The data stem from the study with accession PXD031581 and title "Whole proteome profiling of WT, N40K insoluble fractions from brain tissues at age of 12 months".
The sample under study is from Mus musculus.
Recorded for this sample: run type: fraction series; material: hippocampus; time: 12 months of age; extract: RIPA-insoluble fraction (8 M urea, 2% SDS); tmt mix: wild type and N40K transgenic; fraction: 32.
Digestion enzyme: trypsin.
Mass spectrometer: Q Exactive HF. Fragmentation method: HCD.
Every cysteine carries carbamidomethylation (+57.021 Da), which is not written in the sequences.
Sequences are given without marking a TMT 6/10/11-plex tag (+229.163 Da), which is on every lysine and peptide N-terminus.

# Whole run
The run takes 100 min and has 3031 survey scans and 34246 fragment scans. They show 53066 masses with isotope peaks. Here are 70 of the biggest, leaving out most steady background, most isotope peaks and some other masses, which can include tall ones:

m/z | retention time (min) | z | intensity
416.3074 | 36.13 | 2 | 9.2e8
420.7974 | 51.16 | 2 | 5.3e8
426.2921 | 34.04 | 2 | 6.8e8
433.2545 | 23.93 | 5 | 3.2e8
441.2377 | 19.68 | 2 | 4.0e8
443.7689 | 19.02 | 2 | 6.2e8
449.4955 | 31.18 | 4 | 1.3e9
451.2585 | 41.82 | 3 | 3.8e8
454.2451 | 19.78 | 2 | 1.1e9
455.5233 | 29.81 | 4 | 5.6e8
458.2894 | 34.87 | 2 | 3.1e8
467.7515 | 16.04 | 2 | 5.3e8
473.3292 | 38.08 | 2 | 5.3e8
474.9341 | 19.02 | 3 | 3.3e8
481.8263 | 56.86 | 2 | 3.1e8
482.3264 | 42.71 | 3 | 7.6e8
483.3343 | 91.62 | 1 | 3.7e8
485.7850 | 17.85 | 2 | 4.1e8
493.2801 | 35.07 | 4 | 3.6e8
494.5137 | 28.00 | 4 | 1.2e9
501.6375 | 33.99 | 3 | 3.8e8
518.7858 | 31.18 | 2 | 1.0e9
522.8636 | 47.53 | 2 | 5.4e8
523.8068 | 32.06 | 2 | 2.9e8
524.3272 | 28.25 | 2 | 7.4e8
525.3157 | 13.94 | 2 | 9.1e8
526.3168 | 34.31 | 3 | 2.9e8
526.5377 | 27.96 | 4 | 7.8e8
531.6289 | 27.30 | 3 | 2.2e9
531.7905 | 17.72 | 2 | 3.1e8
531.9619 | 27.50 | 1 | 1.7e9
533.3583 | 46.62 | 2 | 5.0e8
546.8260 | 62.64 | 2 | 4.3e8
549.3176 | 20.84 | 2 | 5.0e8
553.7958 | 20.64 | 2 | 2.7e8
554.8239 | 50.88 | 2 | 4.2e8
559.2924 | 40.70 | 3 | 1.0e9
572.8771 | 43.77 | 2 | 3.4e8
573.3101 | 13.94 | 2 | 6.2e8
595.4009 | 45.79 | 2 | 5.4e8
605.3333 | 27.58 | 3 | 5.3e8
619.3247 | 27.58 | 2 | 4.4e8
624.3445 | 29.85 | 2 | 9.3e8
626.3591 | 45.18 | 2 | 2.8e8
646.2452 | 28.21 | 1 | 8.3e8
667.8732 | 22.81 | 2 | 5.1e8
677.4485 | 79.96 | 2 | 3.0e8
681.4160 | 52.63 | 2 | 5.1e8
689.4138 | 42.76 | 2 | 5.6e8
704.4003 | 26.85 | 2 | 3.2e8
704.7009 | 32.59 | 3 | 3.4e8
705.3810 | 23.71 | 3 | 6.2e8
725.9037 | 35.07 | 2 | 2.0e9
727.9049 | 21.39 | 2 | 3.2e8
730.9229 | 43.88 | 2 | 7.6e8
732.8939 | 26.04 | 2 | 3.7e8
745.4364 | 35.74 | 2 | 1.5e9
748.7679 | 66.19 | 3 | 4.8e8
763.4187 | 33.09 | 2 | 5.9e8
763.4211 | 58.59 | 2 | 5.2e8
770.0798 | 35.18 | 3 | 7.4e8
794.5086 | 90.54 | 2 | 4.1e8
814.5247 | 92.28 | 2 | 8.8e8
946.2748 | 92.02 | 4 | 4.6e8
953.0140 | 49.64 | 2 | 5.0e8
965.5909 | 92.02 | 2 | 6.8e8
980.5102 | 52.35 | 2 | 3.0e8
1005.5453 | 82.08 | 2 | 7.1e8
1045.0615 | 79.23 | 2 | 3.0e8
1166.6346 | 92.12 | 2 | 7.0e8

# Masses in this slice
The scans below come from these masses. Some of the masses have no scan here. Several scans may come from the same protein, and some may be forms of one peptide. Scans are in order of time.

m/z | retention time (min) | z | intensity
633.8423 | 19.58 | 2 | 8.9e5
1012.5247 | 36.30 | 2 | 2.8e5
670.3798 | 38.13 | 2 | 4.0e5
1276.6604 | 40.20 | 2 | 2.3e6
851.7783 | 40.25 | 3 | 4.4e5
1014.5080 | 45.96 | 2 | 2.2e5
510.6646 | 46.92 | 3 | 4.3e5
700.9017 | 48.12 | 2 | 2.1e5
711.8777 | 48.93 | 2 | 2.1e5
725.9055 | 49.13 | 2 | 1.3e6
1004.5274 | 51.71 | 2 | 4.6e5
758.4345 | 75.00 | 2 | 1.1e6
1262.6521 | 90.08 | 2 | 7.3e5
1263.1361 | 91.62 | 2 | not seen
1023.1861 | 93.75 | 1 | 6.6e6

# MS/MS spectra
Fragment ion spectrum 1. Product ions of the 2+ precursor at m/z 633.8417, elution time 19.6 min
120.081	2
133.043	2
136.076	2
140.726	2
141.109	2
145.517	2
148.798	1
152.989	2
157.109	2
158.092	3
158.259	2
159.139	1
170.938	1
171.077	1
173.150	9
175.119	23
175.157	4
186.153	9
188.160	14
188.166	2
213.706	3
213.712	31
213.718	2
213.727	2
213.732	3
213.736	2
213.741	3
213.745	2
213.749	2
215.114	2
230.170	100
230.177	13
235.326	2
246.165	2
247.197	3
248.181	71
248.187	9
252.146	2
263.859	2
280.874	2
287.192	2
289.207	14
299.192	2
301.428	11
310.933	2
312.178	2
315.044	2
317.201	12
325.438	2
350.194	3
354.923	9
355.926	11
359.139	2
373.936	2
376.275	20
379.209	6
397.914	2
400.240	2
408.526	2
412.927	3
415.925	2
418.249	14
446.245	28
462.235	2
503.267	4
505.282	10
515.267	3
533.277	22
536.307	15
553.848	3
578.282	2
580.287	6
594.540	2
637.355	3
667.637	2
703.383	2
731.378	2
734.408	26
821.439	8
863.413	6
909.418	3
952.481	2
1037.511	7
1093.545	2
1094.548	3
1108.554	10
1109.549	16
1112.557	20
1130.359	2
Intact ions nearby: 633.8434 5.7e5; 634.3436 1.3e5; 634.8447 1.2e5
Call: SESPTCK (99%)
From: FXYD domain-containing ion transport regulator 7 (Fxyd7, P59648)
Assigned peaks:
mz,ion
230.170,cleaved tag
446.245,b2
734.408,y4
533.277,b3
376.275,y1
536.307,y2
289.207,a1
418.249,a2
317.201,b1
505.282,a3
821.439,y5
637.355,y3
515.267,b3-18
133.043,Imm-C(cam)
731.378,b5
703.383,a5
359.139,internal PTC

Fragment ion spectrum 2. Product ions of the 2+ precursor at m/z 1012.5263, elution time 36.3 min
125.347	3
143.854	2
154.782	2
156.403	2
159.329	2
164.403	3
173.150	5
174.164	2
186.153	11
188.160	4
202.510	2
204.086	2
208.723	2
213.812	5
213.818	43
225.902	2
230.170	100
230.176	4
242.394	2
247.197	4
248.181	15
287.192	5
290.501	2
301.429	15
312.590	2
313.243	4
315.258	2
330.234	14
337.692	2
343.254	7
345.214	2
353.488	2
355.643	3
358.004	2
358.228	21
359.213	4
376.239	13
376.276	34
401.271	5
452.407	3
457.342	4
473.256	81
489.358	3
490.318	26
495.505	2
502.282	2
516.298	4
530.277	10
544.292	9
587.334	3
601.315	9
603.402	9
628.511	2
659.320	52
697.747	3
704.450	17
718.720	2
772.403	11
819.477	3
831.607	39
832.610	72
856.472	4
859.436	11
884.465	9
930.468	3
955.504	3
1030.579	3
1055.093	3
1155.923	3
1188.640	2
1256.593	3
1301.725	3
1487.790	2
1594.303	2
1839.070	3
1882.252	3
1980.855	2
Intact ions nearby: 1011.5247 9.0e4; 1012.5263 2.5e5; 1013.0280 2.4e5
Call: QN(+0.98)ADISAM(+15.99)QDTINK (80%); or Q(+0.98)NADISAM(+15.99)QDTINK (20%)
From: Neurofilament light polypeptide (Nefl, P08551)
Assigned peaks for the leading candidate:
mz,ion
230.170,cleaved tag
473.256,b2
659.320,b4
376.276,y1
490.318,y2
358.228,b1
704.450,y4
330.234,a1
772.403,b5
859.436,b6
603.402,y3
544.292,b3
516.298,a3
1030.579,y7-64
1301.725,y10-64
819.477,y5
1256.593,b10-64
930.468,b7
1487.790,y12-64
1188.640,y9-64

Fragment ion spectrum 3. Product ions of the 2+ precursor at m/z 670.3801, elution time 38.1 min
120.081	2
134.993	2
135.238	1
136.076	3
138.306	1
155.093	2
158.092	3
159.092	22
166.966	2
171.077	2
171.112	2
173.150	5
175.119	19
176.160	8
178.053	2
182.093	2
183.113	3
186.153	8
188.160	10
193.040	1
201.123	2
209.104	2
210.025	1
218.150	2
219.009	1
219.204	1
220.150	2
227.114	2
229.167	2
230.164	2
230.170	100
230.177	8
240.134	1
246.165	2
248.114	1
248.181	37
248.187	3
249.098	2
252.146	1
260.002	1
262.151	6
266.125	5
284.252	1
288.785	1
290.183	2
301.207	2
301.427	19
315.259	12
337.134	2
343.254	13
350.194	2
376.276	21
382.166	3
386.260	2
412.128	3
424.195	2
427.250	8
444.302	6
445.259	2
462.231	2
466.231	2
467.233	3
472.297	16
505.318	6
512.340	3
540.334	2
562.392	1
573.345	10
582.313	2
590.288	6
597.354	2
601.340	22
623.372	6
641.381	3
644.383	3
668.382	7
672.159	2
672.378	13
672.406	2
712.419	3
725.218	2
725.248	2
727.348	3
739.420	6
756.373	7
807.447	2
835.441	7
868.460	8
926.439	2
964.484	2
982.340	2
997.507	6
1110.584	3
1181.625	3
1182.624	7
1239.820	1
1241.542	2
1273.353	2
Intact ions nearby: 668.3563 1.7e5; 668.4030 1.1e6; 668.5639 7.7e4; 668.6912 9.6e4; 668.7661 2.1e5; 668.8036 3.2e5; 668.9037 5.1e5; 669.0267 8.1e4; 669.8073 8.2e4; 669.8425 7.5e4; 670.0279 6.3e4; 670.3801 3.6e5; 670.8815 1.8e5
Call: LEEAYEK (65%); or IEEAYEK (35%)
From: Exocyst complex component 4 (Exoc4, O35382) (or a close relative)
Assigned peaks for the leading candidate:
mz,ion
230.170,cleaved tag
601.340,b3
376.276,y1
472.297,b2
672.378,b4
343.254,b1
315.259,a1
573.345,a3
868.460,y5
668.382,y3
835.441,b5
505.318,y2
444.302,a2
997.507,y6
739.420,y4
644.383,a4
136.076,Imm-Y
964.484,b6
807.447,a5

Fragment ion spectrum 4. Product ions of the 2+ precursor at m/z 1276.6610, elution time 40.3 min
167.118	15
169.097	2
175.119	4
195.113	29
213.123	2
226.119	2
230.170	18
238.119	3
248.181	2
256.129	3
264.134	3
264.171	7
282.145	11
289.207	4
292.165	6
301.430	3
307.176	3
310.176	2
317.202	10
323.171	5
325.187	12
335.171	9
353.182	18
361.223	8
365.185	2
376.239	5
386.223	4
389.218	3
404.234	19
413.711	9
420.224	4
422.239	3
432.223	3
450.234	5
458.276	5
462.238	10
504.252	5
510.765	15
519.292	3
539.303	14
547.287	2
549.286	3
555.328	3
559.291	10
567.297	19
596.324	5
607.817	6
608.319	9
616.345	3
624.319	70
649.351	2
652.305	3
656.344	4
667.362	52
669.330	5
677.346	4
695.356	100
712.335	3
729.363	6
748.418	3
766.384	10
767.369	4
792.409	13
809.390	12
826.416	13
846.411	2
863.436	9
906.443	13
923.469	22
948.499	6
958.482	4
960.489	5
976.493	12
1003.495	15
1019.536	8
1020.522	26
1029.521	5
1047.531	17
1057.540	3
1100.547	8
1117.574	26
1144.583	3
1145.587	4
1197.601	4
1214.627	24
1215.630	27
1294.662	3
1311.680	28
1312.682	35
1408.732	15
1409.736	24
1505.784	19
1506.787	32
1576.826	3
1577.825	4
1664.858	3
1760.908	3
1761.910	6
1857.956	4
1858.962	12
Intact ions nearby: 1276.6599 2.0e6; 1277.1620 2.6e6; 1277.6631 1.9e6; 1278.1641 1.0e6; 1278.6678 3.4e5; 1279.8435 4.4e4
Call: SSYGAPPSAPPPPPPPPPQGGSQR (99%)
From: Transmembrane protein 121B (Tmem121b, Q99MX7)
Assigned peaks:
mz,ion
695.356,b5
624.319,b4
667.362,a5
1312.682,y13 M+1
1506.787,y15 M+1
195.113,internal PP
1311.680,y13
1215.630,y12 M+1
1117.574,y11
1020.522,y10
1214.627,y12
1409.736,y14 M+1
923.469,y9
1505.784,y15
404.234,b2
567.297,b3
230.170,cleaved tag
353.182,internal APPS
1047.531,b9
167.118,internal PP-28
1408.732,y14
1003.495,y10-17
539.303,a3
826.416,y8
906.443,y9-17
792.409,b6
976.493,b8
809.390,y8-17
282.145,internal PPS
317.202,b1
608.319,y12^2 M+1
1100.547,y11-17
1019.536,a9
948.499,a8
729.363,y7
292.165,internal PPP
607.817,y12^2
376.239,a2
450.234,internal PPSAP
1029.521,b9-18
504.252,y5
596.324,a4
323.171,internal PPQ
1577.825,y16 M+1
1857.956,y19
289.207,a1
958.482,b8-18
1145.587,b10 M+1
175.119,y1
1197.601,y12-17
677.346,b5-18
656.344,y13^2
420.224,internal PPPQ
386.223,b2-18
238.119,internal PSA-18
389.218,internal PPPP
1144.583,b10
1294.662,y13-17
256.129,internal PSA
549.286,b3-18
712.335,y7-17
264.134,internal PPS-18
1576.826,y16
1760.908,y18
169.097,internal AP
226.119,internal PQ
547.287,internal PPSAPP

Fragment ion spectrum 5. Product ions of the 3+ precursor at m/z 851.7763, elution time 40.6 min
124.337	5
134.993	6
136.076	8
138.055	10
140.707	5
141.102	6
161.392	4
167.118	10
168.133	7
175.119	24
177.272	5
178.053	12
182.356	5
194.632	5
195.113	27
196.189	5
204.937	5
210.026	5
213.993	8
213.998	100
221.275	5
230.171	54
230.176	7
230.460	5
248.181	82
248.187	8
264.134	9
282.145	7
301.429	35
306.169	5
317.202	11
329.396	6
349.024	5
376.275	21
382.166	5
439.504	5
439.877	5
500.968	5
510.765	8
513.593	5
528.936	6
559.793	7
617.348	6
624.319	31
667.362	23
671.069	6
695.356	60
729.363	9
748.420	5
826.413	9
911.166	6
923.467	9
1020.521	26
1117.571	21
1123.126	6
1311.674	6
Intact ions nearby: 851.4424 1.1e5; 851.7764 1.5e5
Call: SSYGAPPSAPPPPPPPPPQGGSQR at M+1 (90%)
From: Transmembrane protein 121B (Tmem121b, Q99MX7)
Assigned peaks:
mz,ion
695.356,b5
230.171,cleaved tag
624.319,b4
1020.521,y10
175.119,y1
667.362,a5
1117.571,y11
317.202,b1
826.413,y8
729.363,y7
264.134,internal PPS-18
923.467,y9
510.765,y10^2
136.076,Imm-Y
282.145,internal PPS
1311.674,y13

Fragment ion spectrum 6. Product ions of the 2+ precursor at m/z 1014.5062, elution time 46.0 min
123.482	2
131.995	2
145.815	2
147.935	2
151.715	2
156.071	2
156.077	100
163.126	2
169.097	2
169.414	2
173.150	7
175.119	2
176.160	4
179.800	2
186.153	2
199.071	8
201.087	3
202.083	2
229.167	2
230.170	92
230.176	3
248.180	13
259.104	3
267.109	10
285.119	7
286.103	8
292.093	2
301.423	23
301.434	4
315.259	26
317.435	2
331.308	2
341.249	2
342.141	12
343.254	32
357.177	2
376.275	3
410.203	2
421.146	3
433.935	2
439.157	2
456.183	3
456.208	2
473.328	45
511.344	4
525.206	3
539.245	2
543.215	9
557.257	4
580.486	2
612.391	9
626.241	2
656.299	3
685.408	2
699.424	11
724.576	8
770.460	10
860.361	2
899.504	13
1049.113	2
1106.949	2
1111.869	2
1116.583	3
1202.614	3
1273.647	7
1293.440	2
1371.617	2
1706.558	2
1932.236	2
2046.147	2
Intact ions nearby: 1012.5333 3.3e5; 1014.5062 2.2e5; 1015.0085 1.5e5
Call: LPATSAESESAVISNGEH (99%)
From: Hydroxymethylglutaryl-CoA synthase, cytoplasmic (Hmgcs1, Q8JZK9)
Assigned peaks:
mz,ion
156.077,y1
230.170,cleaved tag
343.254,b1
315.259,a1
899.504,b7
342.141,y3
699.424,b5
267.109,y2-18
770.460,b6
543.215,y5
612.391,b4
1273.647,b11
285.119,y2
511.344,b3
557.257,internal PATSAE
201.087,internal AE
525.206,y5-18
456.183,y4
656.299,y6
259.104,internal SNG
1202.614,b10
357.177,internal PATS
202.083,internal SN
169.097,internal PA
439.157,y4-17

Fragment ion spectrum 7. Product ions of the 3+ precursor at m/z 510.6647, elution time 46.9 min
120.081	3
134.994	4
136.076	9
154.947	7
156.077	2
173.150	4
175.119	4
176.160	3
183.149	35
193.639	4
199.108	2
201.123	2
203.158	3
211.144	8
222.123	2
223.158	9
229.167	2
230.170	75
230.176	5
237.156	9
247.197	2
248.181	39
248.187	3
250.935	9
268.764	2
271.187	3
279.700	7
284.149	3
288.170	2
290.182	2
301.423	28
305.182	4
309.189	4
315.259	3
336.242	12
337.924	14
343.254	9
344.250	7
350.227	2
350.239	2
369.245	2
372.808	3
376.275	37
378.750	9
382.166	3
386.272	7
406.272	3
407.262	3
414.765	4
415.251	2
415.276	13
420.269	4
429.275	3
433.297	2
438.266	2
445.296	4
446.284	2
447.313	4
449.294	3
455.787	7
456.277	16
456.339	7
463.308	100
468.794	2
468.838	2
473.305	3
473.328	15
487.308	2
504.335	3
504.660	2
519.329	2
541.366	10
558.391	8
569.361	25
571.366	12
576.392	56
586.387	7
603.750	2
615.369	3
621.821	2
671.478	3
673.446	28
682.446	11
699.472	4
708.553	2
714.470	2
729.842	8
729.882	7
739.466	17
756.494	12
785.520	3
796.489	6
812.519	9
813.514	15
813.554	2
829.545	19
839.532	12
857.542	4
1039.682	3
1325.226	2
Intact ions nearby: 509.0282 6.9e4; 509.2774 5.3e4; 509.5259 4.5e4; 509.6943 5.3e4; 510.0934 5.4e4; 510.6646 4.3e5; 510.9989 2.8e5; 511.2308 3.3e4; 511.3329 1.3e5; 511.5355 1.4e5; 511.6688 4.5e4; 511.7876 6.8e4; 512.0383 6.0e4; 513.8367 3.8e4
Call: RSILGTPLSK (99%)
From: Myotubularin-related protein 10 (Mtmr10, Q7TPM9)
Assigned peaks:
mz,ion
463.308,y2
230.170,cleaved tag
576.392,y3
376.275,y1
183.149,internal PL-28
673.446,y4
569.361,b3-17
829.545,a6
739.466,b5-17
456.277,b2-17
756.494,b5
839.532,b6-18
682.446,b4-17
378.750,b5^2
237.156,b2^2
211.144,internal PL
558.391,a3
586.387,b3
386.272,b1
857.542,b6
193.639,b1^2
699.472,b4
445.296,y2-18
420.269,b6-18^2
473.305,b2
671.478,a4
429.275,b6^2
446.284,y2-17
350.239,b4^2
199.108,internal TP
201.123,internal SI
504.660,prec-18^3
468.794,b7-18^2

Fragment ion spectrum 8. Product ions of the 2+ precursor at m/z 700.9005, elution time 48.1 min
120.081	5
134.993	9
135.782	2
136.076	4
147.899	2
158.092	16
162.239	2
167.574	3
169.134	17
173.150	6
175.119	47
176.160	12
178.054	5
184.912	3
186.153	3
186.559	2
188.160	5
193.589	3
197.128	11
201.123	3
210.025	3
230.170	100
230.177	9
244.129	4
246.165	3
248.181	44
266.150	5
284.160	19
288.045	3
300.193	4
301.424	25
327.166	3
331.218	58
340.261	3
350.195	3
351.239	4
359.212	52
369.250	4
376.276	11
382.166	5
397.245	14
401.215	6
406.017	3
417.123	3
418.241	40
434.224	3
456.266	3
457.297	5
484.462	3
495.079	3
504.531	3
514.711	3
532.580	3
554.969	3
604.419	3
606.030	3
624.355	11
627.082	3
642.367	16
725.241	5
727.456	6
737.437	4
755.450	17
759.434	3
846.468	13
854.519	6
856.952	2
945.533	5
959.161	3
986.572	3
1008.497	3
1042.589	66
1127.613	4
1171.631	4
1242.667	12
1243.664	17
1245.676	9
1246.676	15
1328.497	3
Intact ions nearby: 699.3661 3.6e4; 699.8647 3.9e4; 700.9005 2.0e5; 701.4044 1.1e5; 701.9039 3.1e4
Call: EPVSLVESGVR (99%)
From: tRNA (guanine(6)-N(2))-methyltransferase THUMP3 (Thumpd3, P97770)
Assigned peaks:
mz,ion
230.170,cleaved tag
1042.589,y10
331.218,a1
359.212,b1
175.119,y1
418.241,y4
284.160,internal PVS
755.450,b5
169.134,internal PV-28
642.367,b4
158.092,y1-17
397.245,internal PVSL
846.468,y8
624.355,b4-18
197.128,internal PV
727.456,a5
401.215,y4-17
854.519,b6
945.533,y9
266.150,internal PVS-18
300.193,internal VSL
244.129,internal SGV
737.437,b5-18
1127.613,b9
456.266,b2
759.434,y7
201.123,internal SL

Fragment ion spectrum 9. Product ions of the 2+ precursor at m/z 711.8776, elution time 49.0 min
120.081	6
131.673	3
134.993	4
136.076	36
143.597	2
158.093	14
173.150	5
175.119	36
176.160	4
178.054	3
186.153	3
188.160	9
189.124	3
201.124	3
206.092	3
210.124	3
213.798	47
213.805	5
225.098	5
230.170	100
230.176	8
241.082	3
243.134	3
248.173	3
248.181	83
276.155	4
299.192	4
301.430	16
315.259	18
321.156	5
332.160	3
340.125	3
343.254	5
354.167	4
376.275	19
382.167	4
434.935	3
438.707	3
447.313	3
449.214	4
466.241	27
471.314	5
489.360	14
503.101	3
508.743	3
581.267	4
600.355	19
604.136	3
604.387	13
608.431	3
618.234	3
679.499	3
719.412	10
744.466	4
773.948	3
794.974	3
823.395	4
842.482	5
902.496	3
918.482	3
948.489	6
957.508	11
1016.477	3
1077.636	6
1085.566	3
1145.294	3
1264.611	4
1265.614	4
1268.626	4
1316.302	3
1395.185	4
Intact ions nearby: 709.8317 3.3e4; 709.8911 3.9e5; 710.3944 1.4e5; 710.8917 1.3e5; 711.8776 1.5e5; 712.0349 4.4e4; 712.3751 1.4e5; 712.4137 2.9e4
Call: LQELEDQYR (99%)
From: Kinesin-like protein KIF1A (Kif1a, P33173)
Assigned peaks:
mz,ion
230.170,cleaved tag
136.076,Imm-Y
175.119,y1
466.241,y3
600.355,b3
315.259,a1
158.093,y1-17
957.508,b6
471.314,b2
343.254,b1
321.156,y2-17
842.482,b5
449.214,y3-17
823.395,y6
581.267,y4
1085.566,b7

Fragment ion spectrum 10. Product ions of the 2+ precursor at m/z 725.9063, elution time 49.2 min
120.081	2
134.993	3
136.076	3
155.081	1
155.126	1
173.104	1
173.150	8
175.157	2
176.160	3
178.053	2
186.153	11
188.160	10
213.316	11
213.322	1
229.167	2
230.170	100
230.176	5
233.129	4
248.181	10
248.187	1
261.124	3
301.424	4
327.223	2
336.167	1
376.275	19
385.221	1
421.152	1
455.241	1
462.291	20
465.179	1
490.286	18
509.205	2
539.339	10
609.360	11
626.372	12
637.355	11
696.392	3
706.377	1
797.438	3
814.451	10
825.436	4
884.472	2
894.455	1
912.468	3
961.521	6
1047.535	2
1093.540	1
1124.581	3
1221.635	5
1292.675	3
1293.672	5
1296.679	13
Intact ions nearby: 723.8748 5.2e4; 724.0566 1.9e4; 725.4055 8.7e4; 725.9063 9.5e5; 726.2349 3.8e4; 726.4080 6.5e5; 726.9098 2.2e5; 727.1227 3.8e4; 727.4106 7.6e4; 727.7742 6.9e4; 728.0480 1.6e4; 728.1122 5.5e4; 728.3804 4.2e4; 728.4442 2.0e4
Call: PYFSTSYK (99%)
From: Neurofilament light polypeptide (Nefl, P08551)
Assigned peaks:
mz,ion
230.170,cleaved tag
462.291,a2
376.275,y1
490.286,b2
626.372,y3
609.360,a3
637.355,b3
814.451,y5
539.339,y2
961.521,y6
825.436,b5
912.468,b6
797.438,a5
1124.581,y7
136.076,Imm-Y
884.472,a6
327.223,b1
120.081,Imm-F
894.455,b6-18
706.377,b4-18

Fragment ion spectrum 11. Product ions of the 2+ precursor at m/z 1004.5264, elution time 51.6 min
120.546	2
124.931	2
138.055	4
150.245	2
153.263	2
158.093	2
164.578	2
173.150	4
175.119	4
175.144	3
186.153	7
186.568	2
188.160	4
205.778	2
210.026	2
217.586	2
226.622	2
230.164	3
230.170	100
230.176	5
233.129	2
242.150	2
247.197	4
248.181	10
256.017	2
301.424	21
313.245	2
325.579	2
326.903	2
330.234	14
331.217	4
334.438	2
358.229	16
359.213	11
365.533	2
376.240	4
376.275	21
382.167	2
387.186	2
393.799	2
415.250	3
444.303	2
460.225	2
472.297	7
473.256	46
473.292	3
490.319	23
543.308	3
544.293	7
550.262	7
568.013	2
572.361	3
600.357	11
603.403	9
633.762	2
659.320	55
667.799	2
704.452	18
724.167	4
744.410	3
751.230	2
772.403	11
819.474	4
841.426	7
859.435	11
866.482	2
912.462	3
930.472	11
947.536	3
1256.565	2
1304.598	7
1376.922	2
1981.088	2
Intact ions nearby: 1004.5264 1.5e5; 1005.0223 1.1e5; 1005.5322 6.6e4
Call: QN(+0.98)ADISAMQDTINK (65%); or Q(+0.98)NADISAMQDTINK (30%)
From: Neurofilament light polypeptide (Nefl, P08551)
Assigned peaks for the leading candidate:
mz,ion
230.170,cleaved tag
659.320,b4
473.256,b2
490.319,y2
376.275,y1
704.452,y4
358.229,b1
330.234,a1
859.435,b6
772.403,b5
930.472,b7
603.403,y3
841.426,b6-18
1304.598,b10
544.293,b3
819.474,y5
473.292,y2-17
744.410,a5
912.462,b7-18
947.536,y6
387.186,internal ADIS

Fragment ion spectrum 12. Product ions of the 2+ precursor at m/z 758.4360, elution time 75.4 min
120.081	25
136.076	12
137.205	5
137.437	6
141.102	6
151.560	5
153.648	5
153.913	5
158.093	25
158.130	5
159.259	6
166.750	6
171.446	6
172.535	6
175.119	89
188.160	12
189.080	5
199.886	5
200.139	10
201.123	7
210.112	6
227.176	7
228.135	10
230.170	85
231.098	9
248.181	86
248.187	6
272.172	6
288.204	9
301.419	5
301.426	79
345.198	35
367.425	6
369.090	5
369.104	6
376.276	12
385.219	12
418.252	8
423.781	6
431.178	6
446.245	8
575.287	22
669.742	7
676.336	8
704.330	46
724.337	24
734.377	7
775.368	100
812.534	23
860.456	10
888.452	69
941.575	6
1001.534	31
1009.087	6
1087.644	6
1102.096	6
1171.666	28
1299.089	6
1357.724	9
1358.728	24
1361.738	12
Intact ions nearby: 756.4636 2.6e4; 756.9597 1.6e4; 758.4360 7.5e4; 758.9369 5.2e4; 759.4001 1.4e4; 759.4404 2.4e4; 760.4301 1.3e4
Call: DTEEALLINLR (99%)
From: Rapamycin-insensitive companion of mTOR (Rictor, Q6QI06)
Assigned peaks:
mz,ion
775.368,b5
175.119,y1
230.170,cleaved tag
888.452,b6
704.330,b4
345.198,b1
1001.534,b7
1171.666,y10
158.093,y1-17
812.534,y7
575.287,b3
385.219,y3-17
200.139,internal IN-28
228.135,internal IN
860.456,a6
231.098,internal TE
288.204,y2
446.245,b2
418.252,a2
676.336,a4
227.176,internal LL
941.575,y8
431.178,internal TEEA

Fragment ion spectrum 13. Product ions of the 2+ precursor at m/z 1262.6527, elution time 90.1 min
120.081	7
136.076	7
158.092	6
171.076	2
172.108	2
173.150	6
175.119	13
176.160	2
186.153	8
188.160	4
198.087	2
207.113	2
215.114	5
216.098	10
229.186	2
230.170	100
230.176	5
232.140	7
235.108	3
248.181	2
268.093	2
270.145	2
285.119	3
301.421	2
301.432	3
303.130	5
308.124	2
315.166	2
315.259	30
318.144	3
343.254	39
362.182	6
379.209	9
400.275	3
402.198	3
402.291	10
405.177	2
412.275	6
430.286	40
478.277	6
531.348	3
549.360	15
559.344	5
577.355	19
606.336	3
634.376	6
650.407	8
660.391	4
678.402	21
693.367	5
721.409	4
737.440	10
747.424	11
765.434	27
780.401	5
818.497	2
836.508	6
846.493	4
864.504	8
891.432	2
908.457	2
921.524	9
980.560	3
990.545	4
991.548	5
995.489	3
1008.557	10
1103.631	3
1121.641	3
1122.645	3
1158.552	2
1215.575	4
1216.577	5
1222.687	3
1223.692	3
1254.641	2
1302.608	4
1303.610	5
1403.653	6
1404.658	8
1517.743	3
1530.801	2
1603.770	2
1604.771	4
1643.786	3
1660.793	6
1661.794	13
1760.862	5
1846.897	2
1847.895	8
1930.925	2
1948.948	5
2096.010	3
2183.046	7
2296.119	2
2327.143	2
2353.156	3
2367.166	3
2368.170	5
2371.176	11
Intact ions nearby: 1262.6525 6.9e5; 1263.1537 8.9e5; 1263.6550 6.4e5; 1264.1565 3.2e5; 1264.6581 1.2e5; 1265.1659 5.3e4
Call: LSFTSVGSITSGYSQSSQVFGR (99%)
From: Neurofilament light polypeptide (Nefl, P08551)
Assigned peaks:
mz,ion
230.170,cleaved tag
430.286,b2
343.254,b1
315.259,a1
765.434,b5
678.402,b4
577.355,b3
549.360,a3
175.119,y1
747.424,b5-18
1008.557,b8
737.440,a5
216.098,internal SQ
402.291,a2
379.209,y3
921.524,b7
1404.658,y13 M+1
650.407,a4
864.504,b6
232.140,y2
120.081,Imm-F
136.076,Imm-Y
836.508,a6
362.182,y3-17
1403.653,y13
412.275,b2-18
1660.793,y16
158.092,y1-17
478.277,y4
215.114,y2-17
1216.577,y11 M+1
303.130,internal SQS
559.344,b3-18
780.401,y7
1303.610,y12 M+1
693.367,y6
1302.608,y12
846.493,b6-18
660.391,b4-18
1215.575,y11
1604.771,y15 M+1
990.545,b8-18
1122.645,b9 M+1
980.560,a8
606.336,y5
1121.641,b9
1223.692,b10 M+1
995.489,y9
1103.631,b9-18
235.108,internal SF
1222.687,b10
285.119,internal SQS-18
402.198,internal SSQV
1603.770,y15
1846.897,y18
908.457,y8
1158.552,y10
308.124,internal SGY
198.087,internal SQ-18
315.166,internal SQV
207.113,internal SF-28
891.432,y8-17
1930.925,y19-17

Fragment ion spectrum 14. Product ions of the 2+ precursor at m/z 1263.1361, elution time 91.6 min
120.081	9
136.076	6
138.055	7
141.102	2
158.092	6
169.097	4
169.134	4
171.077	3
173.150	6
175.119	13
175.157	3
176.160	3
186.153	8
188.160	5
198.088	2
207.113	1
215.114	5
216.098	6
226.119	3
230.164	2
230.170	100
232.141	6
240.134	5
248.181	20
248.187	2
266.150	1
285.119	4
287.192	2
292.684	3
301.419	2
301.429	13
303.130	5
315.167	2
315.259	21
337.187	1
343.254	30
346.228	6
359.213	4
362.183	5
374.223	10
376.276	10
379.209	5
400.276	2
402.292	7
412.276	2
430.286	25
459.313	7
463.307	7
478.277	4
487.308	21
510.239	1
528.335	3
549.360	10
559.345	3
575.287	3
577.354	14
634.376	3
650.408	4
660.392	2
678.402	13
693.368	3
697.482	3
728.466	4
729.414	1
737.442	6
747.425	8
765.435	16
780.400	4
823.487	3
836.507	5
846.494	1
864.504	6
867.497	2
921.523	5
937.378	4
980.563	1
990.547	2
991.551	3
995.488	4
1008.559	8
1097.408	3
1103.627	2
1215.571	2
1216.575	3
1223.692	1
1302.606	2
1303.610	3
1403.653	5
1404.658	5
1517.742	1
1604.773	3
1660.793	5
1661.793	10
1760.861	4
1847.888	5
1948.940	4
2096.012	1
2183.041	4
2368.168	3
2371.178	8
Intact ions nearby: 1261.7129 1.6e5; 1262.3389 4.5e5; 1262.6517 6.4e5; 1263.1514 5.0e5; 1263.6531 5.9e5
Call: no peptide assigned

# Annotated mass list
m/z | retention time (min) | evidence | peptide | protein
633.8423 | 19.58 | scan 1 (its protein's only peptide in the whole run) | SESPTCK | Fxyd7 (rests on one peptide)
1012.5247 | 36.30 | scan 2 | QN(+0.98)ADISAM(+15.99)QDTINK (site uncertain) | Nefl
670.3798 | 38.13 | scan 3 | LEEAYEK (I or L uncertain) | Exoc4 (or a close relative)
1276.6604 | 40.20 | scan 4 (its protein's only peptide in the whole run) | SSYGAPPSAPPPPPPPPPQGGSQR | Tmem121b (rests on one peptide)
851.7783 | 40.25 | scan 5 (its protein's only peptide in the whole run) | SSYGAPPSAPPPPPPPPPQGGSQR at M+1 | Tmem121b (rests on one peptide)
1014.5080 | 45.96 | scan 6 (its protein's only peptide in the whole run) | LPATSAESESAVISNGEH | Hmgcs1 (rests on one peptide)
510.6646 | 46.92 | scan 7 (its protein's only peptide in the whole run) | RSILGTPLSK | Mtmr10 (rests on one peptide)
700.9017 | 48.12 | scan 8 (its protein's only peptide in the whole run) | EPVSLVESGVR | Thumpd3 (rests on one peptide)
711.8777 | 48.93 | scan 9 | LQELEDQYR | Kif1a
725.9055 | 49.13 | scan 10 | PYFSTSYK | Nefl
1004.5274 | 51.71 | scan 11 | QN(+0.98)ADISAMQDTINK (site uncertain) | Nefl
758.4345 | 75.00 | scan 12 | DTEEALLINLR | Rictor
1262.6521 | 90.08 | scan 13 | LSFTSVGSITSGYSQSSQVFGR | Nefl
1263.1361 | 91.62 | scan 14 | unknown | -
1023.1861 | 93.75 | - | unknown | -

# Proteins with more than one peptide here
- Scans 2, 10, 11 and 13: 3 peptides of Neurofilament light polypeptide (Nefl, P08551). These scans cover residues 8-15, 341-354 and 401-422 of its 543 residues.